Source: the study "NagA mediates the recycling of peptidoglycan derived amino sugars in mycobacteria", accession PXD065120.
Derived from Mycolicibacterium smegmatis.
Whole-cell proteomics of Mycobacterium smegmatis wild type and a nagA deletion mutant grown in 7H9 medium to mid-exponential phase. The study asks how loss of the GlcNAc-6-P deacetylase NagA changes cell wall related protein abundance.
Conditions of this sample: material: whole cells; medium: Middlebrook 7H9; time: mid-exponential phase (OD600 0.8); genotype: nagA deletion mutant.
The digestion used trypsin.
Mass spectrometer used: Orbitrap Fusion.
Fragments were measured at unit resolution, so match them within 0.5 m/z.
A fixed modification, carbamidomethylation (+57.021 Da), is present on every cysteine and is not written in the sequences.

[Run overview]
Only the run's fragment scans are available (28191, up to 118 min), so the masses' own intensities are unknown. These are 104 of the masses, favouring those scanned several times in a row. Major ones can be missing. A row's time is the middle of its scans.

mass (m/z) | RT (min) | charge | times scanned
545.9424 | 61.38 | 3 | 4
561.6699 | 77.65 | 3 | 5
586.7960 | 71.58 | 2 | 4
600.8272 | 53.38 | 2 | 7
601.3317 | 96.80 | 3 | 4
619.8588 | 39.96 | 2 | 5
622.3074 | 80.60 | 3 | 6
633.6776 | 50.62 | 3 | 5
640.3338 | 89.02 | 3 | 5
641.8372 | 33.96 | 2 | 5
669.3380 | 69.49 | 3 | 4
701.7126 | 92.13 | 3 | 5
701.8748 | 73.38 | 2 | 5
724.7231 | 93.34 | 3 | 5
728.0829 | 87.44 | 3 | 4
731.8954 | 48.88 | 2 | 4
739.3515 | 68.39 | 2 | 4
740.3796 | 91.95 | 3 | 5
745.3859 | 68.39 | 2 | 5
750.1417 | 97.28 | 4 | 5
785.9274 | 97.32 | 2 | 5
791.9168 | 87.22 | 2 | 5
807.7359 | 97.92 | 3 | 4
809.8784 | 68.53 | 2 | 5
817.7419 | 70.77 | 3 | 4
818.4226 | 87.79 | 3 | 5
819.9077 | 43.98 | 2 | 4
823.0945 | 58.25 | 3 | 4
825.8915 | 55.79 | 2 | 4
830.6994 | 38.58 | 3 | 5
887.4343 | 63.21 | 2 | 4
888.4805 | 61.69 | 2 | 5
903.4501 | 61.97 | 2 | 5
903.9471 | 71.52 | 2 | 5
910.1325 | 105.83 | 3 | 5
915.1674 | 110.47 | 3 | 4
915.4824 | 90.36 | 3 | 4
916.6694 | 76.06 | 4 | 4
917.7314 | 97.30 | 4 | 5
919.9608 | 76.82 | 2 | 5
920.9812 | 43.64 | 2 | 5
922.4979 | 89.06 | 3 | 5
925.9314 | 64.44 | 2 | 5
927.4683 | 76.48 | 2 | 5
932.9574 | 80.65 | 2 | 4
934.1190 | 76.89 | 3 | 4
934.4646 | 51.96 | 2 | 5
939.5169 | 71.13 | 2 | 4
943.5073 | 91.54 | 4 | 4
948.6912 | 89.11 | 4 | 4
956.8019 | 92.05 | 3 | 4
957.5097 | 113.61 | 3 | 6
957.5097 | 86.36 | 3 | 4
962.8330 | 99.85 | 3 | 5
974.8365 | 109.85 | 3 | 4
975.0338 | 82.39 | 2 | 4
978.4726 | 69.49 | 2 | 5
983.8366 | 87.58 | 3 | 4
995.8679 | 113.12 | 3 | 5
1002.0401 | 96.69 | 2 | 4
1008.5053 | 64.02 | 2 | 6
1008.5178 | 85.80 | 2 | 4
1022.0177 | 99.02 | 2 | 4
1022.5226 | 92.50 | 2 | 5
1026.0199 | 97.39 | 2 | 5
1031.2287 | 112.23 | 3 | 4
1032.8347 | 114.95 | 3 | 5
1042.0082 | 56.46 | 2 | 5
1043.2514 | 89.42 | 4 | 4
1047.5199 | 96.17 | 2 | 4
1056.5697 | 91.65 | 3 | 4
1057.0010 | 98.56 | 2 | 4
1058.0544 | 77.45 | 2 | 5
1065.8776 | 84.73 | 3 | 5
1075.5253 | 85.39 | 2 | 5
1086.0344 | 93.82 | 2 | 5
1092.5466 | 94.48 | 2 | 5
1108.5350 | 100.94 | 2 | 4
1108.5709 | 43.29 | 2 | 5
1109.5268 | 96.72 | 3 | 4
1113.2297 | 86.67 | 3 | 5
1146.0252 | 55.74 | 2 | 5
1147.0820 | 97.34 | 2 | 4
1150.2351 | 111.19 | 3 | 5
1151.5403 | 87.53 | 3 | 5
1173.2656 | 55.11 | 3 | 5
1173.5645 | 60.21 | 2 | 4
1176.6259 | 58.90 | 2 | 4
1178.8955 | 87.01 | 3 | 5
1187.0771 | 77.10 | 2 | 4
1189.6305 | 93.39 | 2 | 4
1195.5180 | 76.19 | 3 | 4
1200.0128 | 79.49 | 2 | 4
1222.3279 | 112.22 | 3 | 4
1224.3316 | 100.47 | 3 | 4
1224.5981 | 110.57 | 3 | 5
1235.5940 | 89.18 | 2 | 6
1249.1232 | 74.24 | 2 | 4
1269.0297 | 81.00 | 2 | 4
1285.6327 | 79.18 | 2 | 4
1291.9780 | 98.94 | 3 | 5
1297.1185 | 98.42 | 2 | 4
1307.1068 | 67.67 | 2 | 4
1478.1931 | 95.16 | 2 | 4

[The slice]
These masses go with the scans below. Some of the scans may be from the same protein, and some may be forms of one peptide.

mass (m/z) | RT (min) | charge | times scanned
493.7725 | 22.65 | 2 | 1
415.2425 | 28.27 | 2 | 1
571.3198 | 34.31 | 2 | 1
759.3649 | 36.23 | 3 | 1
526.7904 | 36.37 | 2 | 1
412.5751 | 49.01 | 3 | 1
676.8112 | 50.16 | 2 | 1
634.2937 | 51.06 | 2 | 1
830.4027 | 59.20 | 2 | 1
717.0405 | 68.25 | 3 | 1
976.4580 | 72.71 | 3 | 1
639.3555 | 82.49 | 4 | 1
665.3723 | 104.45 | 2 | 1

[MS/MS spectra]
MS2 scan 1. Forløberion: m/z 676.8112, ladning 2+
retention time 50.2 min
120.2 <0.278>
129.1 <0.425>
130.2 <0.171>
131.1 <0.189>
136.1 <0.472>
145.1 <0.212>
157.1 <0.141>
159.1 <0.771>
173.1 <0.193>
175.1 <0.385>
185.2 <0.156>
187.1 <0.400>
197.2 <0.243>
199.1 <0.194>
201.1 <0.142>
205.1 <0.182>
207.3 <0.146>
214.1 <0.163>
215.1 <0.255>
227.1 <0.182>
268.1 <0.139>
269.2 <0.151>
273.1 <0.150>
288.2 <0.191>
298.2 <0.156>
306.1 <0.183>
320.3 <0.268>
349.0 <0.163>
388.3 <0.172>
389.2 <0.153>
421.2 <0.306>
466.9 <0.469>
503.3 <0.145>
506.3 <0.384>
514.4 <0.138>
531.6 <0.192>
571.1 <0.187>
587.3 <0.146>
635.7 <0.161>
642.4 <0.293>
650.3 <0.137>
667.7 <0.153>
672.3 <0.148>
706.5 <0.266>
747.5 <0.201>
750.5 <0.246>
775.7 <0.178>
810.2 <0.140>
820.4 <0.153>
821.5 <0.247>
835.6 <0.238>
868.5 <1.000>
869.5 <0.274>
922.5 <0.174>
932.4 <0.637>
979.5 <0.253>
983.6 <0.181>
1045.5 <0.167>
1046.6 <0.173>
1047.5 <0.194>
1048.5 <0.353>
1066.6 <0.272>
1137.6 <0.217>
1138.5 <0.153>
Proposed sequence: TGFDPEAEAIM[Oxidation]R, very strong, 99%
Source protein: Glycerol dehydratase large subunit (MSMEG_6321, A0R5V1)
Fragment annotation: 120.2 (immonium F), 131.1 (a2), 157.1 (y1-18), 159.1 (b2), 175.1 (y1), 288.2 (b3-18), 306.1 (b3), 421.2 (b4), 466.9 (y8(2+)), 506.3 (y4), 667.7 (p-18(2+)), 932.4 (y8), 1047.5 (y9)

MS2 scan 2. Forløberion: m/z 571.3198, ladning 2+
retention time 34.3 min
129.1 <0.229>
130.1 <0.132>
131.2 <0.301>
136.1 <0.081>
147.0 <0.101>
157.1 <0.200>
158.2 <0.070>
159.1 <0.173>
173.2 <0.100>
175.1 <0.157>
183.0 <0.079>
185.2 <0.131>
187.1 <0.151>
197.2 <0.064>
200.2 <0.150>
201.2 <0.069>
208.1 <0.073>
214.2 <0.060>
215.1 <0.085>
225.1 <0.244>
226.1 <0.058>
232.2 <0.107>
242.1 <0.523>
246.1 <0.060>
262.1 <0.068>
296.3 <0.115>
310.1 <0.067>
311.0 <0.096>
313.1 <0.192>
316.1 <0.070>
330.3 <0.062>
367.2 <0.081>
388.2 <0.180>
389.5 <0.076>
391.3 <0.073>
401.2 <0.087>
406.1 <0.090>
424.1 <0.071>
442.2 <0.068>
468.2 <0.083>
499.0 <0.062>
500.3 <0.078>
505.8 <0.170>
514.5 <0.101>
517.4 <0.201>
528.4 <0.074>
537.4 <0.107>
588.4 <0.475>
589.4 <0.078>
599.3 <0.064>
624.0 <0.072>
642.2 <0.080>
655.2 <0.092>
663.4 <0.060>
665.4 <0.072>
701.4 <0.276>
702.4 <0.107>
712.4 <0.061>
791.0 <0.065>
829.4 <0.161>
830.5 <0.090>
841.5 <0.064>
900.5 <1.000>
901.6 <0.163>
Proposed sequence: LQAQIAEGVGR, very strong, 99%
Source protein: Propanediol dehydratase small subunit (MSMEI_1509, I7FYE0)
Fragment annotation: 175.1 (y1), 215.1 (y2-17), 225.1 (b2-17), 232.2 (y2), 242.1 (b2), 313.1 (b3), 388.2 (y4), 424.1 (b4-17), 500.3 (y5-17), 517.4 (y5), 537.4 (b5-17), 588.4 (y6), 589.4 (y6 13C), 701.4 (y7), 702.4 (y7 13C), 829.4 (y8), 830.5 (y8 13C), 900.5 (y9), 901.6 (y9 13C)

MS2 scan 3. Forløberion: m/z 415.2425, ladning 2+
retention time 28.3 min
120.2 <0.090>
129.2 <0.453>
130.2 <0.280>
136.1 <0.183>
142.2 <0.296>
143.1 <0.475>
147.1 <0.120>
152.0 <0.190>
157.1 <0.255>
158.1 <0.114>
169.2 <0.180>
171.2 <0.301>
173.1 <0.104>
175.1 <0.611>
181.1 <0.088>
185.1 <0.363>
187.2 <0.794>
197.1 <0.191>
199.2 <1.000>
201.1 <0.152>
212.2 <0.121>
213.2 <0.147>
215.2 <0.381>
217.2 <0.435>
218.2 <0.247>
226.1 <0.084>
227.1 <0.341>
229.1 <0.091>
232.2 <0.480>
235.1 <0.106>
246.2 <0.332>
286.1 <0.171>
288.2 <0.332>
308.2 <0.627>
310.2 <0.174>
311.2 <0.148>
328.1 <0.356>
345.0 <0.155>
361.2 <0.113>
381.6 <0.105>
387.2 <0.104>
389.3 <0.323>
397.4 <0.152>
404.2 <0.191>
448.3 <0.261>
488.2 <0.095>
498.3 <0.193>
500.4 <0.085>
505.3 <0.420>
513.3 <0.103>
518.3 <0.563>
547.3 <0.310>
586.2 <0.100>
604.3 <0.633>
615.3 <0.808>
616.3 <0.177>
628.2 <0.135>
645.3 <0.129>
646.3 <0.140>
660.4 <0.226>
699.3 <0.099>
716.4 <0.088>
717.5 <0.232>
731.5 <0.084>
Proposed sequence: ITPETLR, very strong, 99%
Source protein: Propanediol dehydratase small subunit (MSMEI_1509, I7FYE0)
Fragment annotation: 157.1 (y1-18), 175.1 (y1), 187.2 (a2), 197.1 (b2-18), 215.2 (b2), 288.2 (y2), 308.2 (y5(2+)), 389.3 (y3), 518.3 (y4), 615.3 (y5), 616.3 (y5 13C), 716.4 (y6)

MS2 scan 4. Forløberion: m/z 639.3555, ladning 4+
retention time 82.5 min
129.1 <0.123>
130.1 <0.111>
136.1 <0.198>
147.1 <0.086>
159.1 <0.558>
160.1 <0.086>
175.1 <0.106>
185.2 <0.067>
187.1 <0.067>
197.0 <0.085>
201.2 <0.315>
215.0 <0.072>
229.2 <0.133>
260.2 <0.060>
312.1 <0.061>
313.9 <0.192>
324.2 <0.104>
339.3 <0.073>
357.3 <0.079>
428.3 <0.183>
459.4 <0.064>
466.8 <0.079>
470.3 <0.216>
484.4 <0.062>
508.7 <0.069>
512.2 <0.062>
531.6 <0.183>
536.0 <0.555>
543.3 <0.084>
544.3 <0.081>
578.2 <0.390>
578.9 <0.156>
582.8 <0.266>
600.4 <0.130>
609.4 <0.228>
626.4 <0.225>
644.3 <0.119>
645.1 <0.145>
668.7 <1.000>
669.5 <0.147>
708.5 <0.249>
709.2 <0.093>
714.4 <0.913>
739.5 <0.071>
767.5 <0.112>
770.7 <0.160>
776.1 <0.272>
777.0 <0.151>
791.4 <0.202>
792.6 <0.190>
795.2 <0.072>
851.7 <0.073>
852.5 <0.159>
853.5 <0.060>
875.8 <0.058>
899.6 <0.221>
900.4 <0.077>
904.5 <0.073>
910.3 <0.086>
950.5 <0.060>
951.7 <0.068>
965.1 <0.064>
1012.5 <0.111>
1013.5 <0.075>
Proposed sequence: DIWHSINRPNLIENILPTRPR, strong, 95%
Source protein: Pantothenate kinase (coaA, A0R2V9)
Fragment annotation: 159.1 (immonium W), 175.1 (y1), 201.2 (a2), 229.2 (b2), 313.9 (y5(2+)), 428.3 (y3), 626.4 (y5), 668.7 (y17(3+)), 714.4 (y18(3+)), 739.5 (y6), 795.2 (b13(2+)), 852.5 (y7), 853.5 (y7 13C), 899.6 (b15-18(2+)), 965.1 (b16(2+))

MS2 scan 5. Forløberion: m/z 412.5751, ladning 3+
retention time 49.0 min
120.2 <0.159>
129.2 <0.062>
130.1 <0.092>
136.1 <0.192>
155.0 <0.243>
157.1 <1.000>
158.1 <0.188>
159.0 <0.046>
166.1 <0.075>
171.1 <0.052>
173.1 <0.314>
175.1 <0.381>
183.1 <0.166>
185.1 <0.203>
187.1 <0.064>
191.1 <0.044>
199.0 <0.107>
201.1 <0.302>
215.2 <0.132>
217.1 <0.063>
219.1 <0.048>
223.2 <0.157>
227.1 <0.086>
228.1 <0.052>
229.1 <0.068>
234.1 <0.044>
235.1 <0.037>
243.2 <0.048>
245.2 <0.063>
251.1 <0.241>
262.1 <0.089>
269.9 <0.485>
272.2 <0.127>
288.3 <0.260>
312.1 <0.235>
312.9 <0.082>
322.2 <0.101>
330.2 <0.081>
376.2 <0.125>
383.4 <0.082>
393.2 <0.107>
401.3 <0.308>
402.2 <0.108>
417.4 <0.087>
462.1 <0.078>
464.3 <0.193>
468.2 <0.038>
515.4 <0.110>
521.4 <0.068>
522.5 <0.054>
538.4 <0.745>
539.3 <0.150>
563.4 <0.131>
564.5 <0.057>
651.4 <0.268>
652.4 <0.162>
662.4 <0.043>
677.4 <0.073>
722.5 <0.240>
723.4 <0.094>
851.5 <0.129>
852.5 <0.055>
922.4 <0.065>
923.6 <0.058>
Proposed sequence: ALEAEAIHIIR, very strong, 99%
Source protein: Sulfate adenylyltransferase subunit 2 (cysD, I7GD91)
Fragment annotation: 157.1 (a2 or y1-18), 175.1 (y1), 185.1 (b2), 201.1 (y3(2+)), 269.9 (y4(2+)), 288.3 (y2), 401.3 (y3), 402.2 (y3 13C), 521.4 (y4-17), 538.4 (y4), 539.3 (y4 13C), 651.4 (y5), 722.5 (y6), 723.4 (y6 13C), 851.5 (y7), 852.5 (y7 13C), 922.4 (y8)

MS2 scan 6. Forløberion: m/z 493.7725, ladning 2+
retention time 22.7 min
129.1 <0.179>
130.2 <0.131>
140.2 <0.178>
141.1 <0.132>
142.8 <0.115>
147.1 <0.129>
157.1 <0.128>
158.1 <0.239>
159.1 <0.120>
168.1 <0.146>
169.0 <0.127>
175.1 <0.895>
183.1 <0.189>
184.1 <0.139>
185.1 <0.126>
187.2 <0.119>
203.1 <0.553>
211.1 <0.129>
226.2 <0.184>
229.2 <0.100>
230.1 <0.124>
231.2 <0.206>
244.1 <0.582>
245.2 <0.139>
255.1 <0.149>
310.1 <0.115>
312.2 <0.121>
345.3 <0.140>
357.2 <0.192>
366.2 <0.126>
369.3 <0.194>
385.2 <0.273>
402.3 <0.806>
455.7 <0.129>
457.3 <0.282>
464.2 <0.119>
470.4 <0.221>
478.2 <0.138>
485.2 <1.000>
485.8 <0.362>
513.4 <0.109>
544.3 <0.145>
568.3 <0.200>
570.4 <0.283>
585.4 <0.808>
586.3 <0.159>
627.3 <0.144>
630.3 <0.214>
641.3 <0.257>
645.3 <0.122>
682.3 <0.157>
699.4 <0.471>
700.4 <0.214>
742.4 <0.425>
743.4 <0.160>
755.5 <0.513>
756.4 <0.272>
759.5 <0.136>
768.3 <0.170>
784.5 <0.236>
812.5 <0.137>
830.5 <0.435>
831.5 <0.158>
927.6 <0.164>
Proposed sequence: RAEIDNIR, very strong, 99%
Source protein: Glycerol dehydratase large subunit (MSMEG_6321, A0R5V1)
Fragment annotation: 129.1 (a1), 175.1 (y1), 211.1 (b2-17), 357.2 (b3), 402.3 (y3), 470.4 (b4), 485.2 (p-18(2+)), 568.3 (b5-17), 585.4 (b5), 586.3 (b5 13C), 630.3 (y5), 682.3 (b6-17), 699.4 (b6), 700.4 (b6 13C), 742.4 (y6-17), 743.4 (y6-17 13C), 759.5 (y6), 812.5 (b7), 830.5 (y7), 831.5 (y7 13C)

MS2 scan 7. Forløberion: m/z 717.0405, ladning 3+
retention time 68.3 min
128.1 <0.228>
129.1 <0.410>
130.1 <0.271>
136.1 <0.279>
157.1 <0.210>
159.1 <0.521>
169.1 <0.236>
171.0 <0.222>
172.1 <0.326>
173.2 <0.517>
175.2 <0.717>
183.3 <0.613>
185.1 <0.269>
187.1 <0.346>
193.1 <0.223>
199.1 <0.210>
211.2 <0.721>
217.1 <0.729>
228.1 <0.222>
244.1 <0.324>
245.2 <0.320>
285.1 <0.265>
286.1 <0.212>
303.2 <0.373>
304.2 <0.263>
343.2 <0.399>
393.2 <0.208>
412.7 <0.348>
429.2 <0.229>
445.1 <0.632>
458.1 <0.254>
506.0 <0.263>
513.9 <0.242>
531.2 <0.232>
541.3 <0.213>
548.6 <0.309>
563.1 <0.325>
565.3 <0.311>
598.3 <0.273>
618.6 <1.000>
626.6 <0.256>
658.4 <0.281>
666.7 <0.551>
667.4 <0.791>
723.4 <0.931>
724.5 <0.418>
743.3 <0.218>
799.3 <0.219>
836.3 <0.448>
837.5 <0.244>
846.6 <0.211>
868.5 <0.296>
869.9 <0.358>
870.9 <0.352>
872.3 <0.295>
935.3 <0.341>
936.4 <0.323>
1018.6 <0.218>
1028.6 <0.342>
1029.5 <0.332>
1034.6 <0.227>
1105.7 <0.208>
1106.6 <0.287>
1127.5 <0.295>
Proposed sequence: MLESQVDQIAVVIPAHNER, very strong, 99%
Source protein: 4,4'-diaponeurosporenoate glycosyltransferase (MSMEG_1097, A0QRF4)
Fragment annotation: 157.1 (y1-18), 175.2 (y1), 217.1 (a2), 513.9 (b9-18(2+)), 723.4 (y6), 724.5 (y6 13C), 836.3 (y7), 935.3 (y8), 1034.6 (y9), 1105.7 (y10)

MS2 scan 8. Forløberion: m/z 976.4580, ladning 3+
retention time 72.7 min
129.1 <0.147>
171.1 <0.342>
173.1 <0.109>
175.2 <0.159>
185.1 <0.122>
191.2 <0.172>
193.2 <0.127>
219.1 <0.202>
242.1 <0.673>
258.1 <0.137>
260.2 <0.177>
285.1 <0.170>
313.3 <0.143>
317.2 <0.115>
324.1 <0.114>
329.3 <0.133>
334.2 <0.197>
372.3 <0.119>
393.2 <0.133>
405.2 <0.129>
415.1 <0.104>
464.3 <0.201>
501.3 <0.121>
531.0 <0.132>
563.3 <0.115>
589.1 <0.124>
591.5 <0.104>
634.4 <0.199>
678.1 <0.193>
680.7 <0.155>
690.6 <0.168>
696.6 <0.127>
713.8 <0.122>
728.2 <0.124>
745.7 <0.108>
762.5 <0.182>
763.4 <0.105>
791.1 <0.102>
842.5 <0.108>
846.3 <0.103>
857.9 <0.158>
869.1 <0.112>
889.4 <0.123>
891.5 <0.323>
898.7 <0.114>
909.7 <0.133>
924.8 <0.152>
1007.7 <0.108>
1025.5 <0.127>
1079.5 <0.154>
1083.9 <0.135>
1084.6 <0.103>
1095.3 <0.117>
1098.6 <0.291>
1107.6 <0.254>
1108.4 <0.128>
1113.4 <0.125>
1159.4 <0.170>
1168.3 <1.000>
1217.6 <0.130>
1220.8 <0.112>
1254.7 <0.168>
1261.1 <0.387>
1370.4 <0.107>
Proposed sequence: STAFADPASHFHSYSTLTDEQAVFAAR, very strong, 99%
Source protein: Pantothenate kinase (coaA, A0R2V9)
Fragment annotation: 171.1 (b2-18), 175.2 (y1), 242.1 (b3-18), 260.2 (b3), 317.2 (y3), 464.3 (y4), 563.3 (y5), 634.4 (y6), 762.5 (y7), 763.4 (y7 13C), 891.5 (y8), 898.7 (y16(2+)), 1083.9 (b20(2+) or y19(2+)), 1107.6 (y10), 1168.3 (y21(2+)), 1220.8 (y11), 1261.1 (y23(2+)), 1370.4 (y25(2+))

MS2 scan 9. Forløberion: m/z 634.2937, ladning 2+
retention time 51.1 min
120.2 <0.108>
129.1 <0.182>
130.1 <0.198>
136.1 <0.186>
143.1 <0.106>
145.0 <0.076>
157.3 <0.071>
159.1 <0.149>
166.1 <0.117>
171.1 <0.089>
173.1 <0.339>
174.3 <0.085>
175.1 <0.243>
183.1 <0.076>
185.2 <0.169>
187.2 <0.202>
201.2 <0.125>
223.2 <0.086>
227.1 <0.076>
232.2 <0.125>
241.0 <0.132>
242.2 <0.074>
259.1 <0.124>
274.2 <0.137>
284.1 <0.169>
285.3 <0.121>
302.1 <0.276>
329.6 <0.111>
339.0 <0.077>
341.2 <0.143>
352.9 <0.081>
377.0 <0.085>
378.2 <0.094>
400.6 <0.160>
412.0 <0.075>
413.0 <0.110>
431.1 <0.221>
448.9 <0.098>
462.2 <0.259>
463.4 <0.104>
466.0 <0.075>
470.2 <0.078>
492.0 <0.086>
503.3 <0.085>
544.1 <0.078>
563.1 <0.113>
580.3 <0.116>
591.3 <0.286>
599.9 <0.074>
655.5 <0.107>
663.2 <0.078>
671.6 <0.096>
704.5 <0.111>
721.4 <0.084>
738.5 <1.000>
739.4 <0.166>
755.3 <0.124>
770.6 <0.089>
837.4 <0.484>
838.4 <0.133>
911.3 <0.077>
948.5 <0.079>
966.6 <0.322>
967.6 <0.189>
Proposed sequence: DGEEVFETSVR, very strong, 99%
Source protein: Sulfate adenylyltransferase subunit 2 (cysD, I7GD91)
Fragment annotation: 120.2 (immonium F), 145.0 (a2), 173.1 (b2), 175.1 (y1), 274.2 (y2), 284.1 (b3-18), 302.1 (b3), 431.1 (b4), 462.2 (y4), 463.4 (y4 13C), 591.3 (y5), 738.5 (y6), 739.4 (y6 13C), 837.4 (y7), 838.4 (y7 13C), 948.5 (y8-18), 966.6 (y8), 967.6 (y8 13C)

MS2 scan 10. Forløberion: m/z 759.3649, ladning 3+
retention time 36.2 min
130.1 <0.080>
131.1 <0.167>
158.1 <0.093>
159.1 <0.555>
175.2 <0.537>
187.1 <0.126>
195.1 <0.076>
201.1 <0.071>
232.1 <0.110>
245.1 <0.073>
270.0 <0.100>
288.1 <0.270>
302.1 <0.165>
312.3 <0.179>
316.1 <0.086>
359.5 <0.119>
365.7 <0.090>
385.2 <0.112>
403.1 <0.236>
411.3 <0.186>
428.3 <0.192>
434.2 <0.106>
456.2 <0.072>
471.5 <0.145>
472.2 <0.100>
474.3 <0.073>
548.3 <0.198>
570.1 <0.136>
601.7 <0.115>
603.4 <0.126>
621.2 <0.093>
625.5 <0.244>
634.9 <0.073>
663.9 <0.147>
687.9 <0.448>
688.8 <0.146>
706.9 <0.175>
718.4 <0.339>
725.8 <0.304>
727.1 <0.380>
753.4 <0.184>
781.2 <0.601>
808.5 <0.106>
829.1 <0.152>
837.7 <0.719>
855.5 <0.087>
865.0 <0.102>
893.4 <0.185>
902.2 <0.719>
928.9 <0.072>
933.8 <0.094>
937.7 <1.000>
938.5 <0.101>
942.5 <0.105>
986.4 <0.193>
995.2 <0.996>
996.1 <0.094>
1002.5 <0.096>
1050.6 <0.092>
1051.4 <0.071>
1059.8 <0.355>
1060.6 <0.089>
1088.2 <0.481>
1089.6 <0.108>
Proposed sequence: TGEDAELADRFESHGLHVHR, very strong, 99%
Source protein: 4,4'-diaponeurosporenoate glycosyltransferase (MSMEG_1097, A0QRF4)
Fragment annotation: 131.1 (a2), 158.1 (y1-17), 159.1 (b2), 175.2 (y1), 288.1 (b3), 312.3 (y2), 403.1 (b4), 411.3 (y3), 428.3 (y7(2+)), 456.2 (b5-18), 474.3 (b5), 548.3 (y4), 603.4 (b11(2+)), 625.5 (y16(3+)), 663.9 (y17(3+)), 687.9 (y11(2+)), 706.9 (y18(3+)), 718.4 (y6), 725.8 (y19(3+)), 753.4 (p-18(3+)), 781.2 (y13(2+)), 808.5 (b15(2+)), 837.7 (y14(2+)), 855.5 (y7), 865.0 (b16(2+)), 902.2 (y15(2+)), 937.7 (y16(2+)), 942.5 (y8), 995.2 (y17(2+)), 1050.6 (y18-18(2+)), 1059.8 (y18(2+)), 1088.2 (y19(2+))

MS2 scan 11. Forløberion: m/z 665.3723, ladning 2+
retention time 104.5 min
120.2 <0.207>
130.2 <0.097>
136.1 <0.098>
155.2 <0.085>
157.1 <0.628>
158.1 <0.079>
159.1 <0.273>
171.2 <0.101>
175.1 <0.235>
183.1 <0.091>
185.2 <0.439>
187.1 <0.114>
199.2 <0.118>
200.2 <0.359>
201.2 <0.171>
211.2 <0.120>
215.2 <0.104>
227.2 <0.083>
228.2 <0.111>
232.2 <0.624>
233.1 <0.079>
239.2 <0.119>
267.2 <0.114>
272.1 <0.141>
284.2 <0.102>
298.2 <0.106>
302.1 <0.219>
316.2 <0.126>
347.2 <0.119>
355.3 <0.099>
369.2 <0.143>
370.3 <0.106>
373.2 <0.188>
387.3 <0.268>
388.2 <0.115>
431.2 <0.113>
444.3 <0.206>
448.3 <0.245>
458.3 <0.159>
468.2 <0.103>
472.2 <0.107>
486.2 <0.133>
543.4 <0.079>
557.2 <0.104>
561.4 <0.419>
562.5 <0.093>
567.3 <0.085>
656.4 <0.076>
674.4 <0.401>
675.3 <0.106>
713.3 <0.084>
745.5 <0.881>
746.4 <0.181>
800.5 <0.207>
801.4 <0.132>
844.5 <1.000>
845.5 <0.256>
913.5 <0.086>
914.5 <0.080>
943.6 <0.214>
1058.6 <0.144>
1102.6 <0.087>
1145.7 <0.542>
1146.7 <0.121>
Proposed sequence: ALSDVVALITDGR, very strong, 99%
Source protein: Oxidoreductase (MSMEG_6747, A0R717)
Fragment annotation: 157.1 (a2 or y1-18), 175.1 (y1), 185.2 (b2), 215.2 (y2-17), 232.2 (y2), 272.1 (b3), 347.2 (y3), 369.2 (b4-18), 387.3 (b4), 431.2 (y4-17), 448.3 (y4), 458.3 (a5), 468.2 (b5-18), 486.2 (b5), 543.4 (y5-18), 561.4 (y5), 562.5 (y5 13C), 567.3 (b6-18), 674.4 (y6), 675.3 (y6 13C), 745.5 (y7), 746.4 (y7 13C), 844.5 (y8), 845.5 (y8 13C), 943.6 (y9), 1058.6 (y10), 1145.7 (y11), 1146.7 (y11 13C)

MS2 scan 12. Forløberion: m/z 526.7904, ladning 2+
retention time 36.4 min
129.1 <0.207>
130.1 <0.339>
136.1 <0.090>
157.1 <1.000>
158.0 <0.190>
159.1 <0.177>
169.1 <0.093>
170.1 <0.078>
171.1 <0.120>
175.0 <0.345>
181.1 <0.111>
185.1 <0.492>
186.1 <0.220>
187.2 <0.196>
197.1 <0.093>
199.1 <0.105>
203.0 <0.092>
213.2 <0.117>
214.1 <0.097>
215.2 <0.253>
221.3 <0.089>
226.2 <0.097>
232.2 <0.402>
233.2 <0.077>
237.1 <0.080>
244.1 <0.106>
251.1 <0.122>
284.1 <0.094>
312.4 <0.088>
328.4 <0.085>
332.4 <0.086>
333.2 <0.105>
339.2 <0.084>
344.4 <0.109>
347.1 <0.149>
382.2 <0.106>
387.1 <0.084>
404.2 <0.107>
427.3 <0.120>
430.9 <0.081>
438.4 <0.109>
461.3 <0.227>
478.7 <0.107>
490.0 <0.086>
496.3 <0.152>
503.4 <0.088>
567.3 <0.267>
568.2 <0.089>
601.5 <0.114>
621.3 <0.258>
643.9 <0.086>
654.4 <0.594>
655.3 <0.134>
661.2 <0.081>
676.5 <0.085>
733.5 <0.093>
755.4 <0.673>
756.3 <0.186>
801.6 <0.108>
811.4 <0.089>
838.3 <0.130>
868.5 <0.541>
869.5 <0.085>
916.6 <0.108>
Proposed sequence: AILTSAYASR, very strong, 99%
Source protein: Glycerol dehydratase large subunit (MSMEG_6321, A0R5V1)
Fragment annotation: 136.1 (immonium Y), 157.1 (a2 or y1-18), 175.0 (y1), 185.1 (b2), 333.2 (y3), 496.3 (y4), 567.3 (y5), 568.2 (y5 13C), 654.4 (y6), 655.3 (y6 13C), 755.4 (y7), 756.3 (y7 13C), 868.5 (y8), 869.5 (y8 13C)

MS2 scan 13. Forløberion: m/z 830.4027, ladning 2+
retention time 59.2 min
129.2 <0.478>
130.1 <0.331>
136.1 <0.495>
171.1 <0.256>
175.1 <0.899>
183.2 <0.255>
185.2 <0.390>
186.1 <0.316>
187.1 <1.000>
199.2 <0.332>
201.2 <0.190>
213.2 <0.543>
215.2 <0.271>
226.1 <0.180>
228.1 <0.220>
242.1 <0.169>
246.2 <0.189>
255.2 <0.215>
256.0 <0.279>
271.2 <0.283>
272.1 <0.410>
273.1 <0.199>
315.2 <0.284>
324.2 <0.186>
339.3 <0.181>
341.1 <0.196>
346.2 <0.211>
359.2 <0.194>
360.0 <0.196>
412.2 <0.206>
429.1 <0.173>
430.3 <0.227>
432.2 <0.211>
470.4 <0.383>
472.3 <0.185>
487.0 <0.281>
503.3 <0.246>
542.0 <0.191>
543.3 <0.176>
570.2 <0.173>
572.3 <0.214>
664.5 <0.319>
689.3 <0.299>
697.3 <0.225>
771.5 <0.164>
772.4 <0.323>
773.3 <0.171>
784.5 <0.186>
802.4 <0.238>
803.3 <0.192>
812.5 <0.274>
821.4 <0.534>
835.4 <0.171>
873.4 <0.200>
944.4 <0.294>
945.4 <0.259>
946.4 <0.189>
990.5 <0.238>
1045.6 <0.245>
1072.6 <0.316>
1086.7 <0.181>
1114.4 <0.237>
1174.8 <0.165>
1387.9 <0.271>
Proposed sequence: QCANLQAAIADAEQR as its M+1 isotope, strong, 90%
Source protein: Keratin, type II cytoskeletal 6A (KRT6A, P02538, Homo sapiens) (or a close relative), a common contaminant
Fragment annotation: 175.1 (y1), 271.2 (b2-18), 272.1 (b2-17), 360.0 (b3), 432.2 (y3), 503.3 (y4), 570.2 (b5-17), 689.3 (y6), 697.3 (b6-18), 802.4 (y7), 873.4 (y8), 944.4 (y9), 1072.6 (y10)

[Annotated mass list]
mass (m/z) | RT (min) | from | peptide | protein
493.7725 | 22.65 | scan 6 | RAEIDNIR | Glycerol dehydratase large subunit (A0R5V1)
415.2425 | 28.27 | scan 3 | ITPETLR | Propanediol dehydratase small subunit (I7FYE0)
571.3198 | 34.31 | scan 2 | LQAQIAEGVGR | Propanediol dehydratase small subunit (I7FYE0)
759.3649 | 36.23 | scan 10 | TGEDAELADRFESHGLHVHR | 4,4'-diaponeurosporenoate glycosyltransferase (A0QRF4)
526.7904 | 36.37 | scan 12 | AILTSAYASR | Glycerol dehydratase large subunit (A0R5V1)
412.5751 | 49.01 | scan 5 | ALEAEAIHIIR | cysD
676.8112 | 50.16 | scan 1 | TGFDPEAEAIM[Oxidation]R | Glycerol dehydratase large subunit (A0R5V1)
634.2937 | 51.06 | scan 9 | DGEEVFETSVR | cysD
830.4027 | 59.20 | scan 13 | QCANLQAAIADAEQR as its M+1 isotope | KRT6A of Homo sapiens (or a close relative), a contaminant
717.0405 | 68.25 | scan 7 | MLESQVDQIAVVIPAHNER | 4,4'-diaponeurosporenoate glycosyltransferase (A0QRF4)
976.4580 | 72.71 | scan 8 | STAFADPASHFHSYSTLTDEQAVFAAR | coaA
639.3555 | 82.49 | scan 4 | DIWHSINRPNLIENILPTRPR | coaA
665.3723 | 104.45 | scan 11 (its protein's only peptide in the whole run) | ALSDVVALITDGR | Oxidoreductase (A0R717) (rests on one peptide)

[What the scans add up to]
- Scans 1, 6 and 12: 3 peptides of Glycerol dehydratase large subunit (MSMEG_6321, A0R5V1). These scans cover residues 256-265, 493-504 and 551-558 of its 757 residues.
- Scans 2 and 3: 2 peptides of Propanediol dehydratase small subunit (MSMEI_1509, I7FYE0). These scans cover residues 54-71 of its 146 residues.
- Scans 4 and 8: 2 peptides of Pantothenate kinase (coaA, A0R2V9). These scans cover residues 244-291 of its 312 residues.
- Scans 5 and 9: 2 peptides of Sulfate adenylyltransferase subunit 2 (cysD, I7GD91). These scans cover residues 23-33 and 243-253 of its 311 residues.
- Scans 7 and 10: 2 peptides of 4,4'-diaponeurosporenoate glycosyltransferase (MSMEG_1097, A0QRF4). These scans cover residues 1-19 and 168-187 of its 227 residues.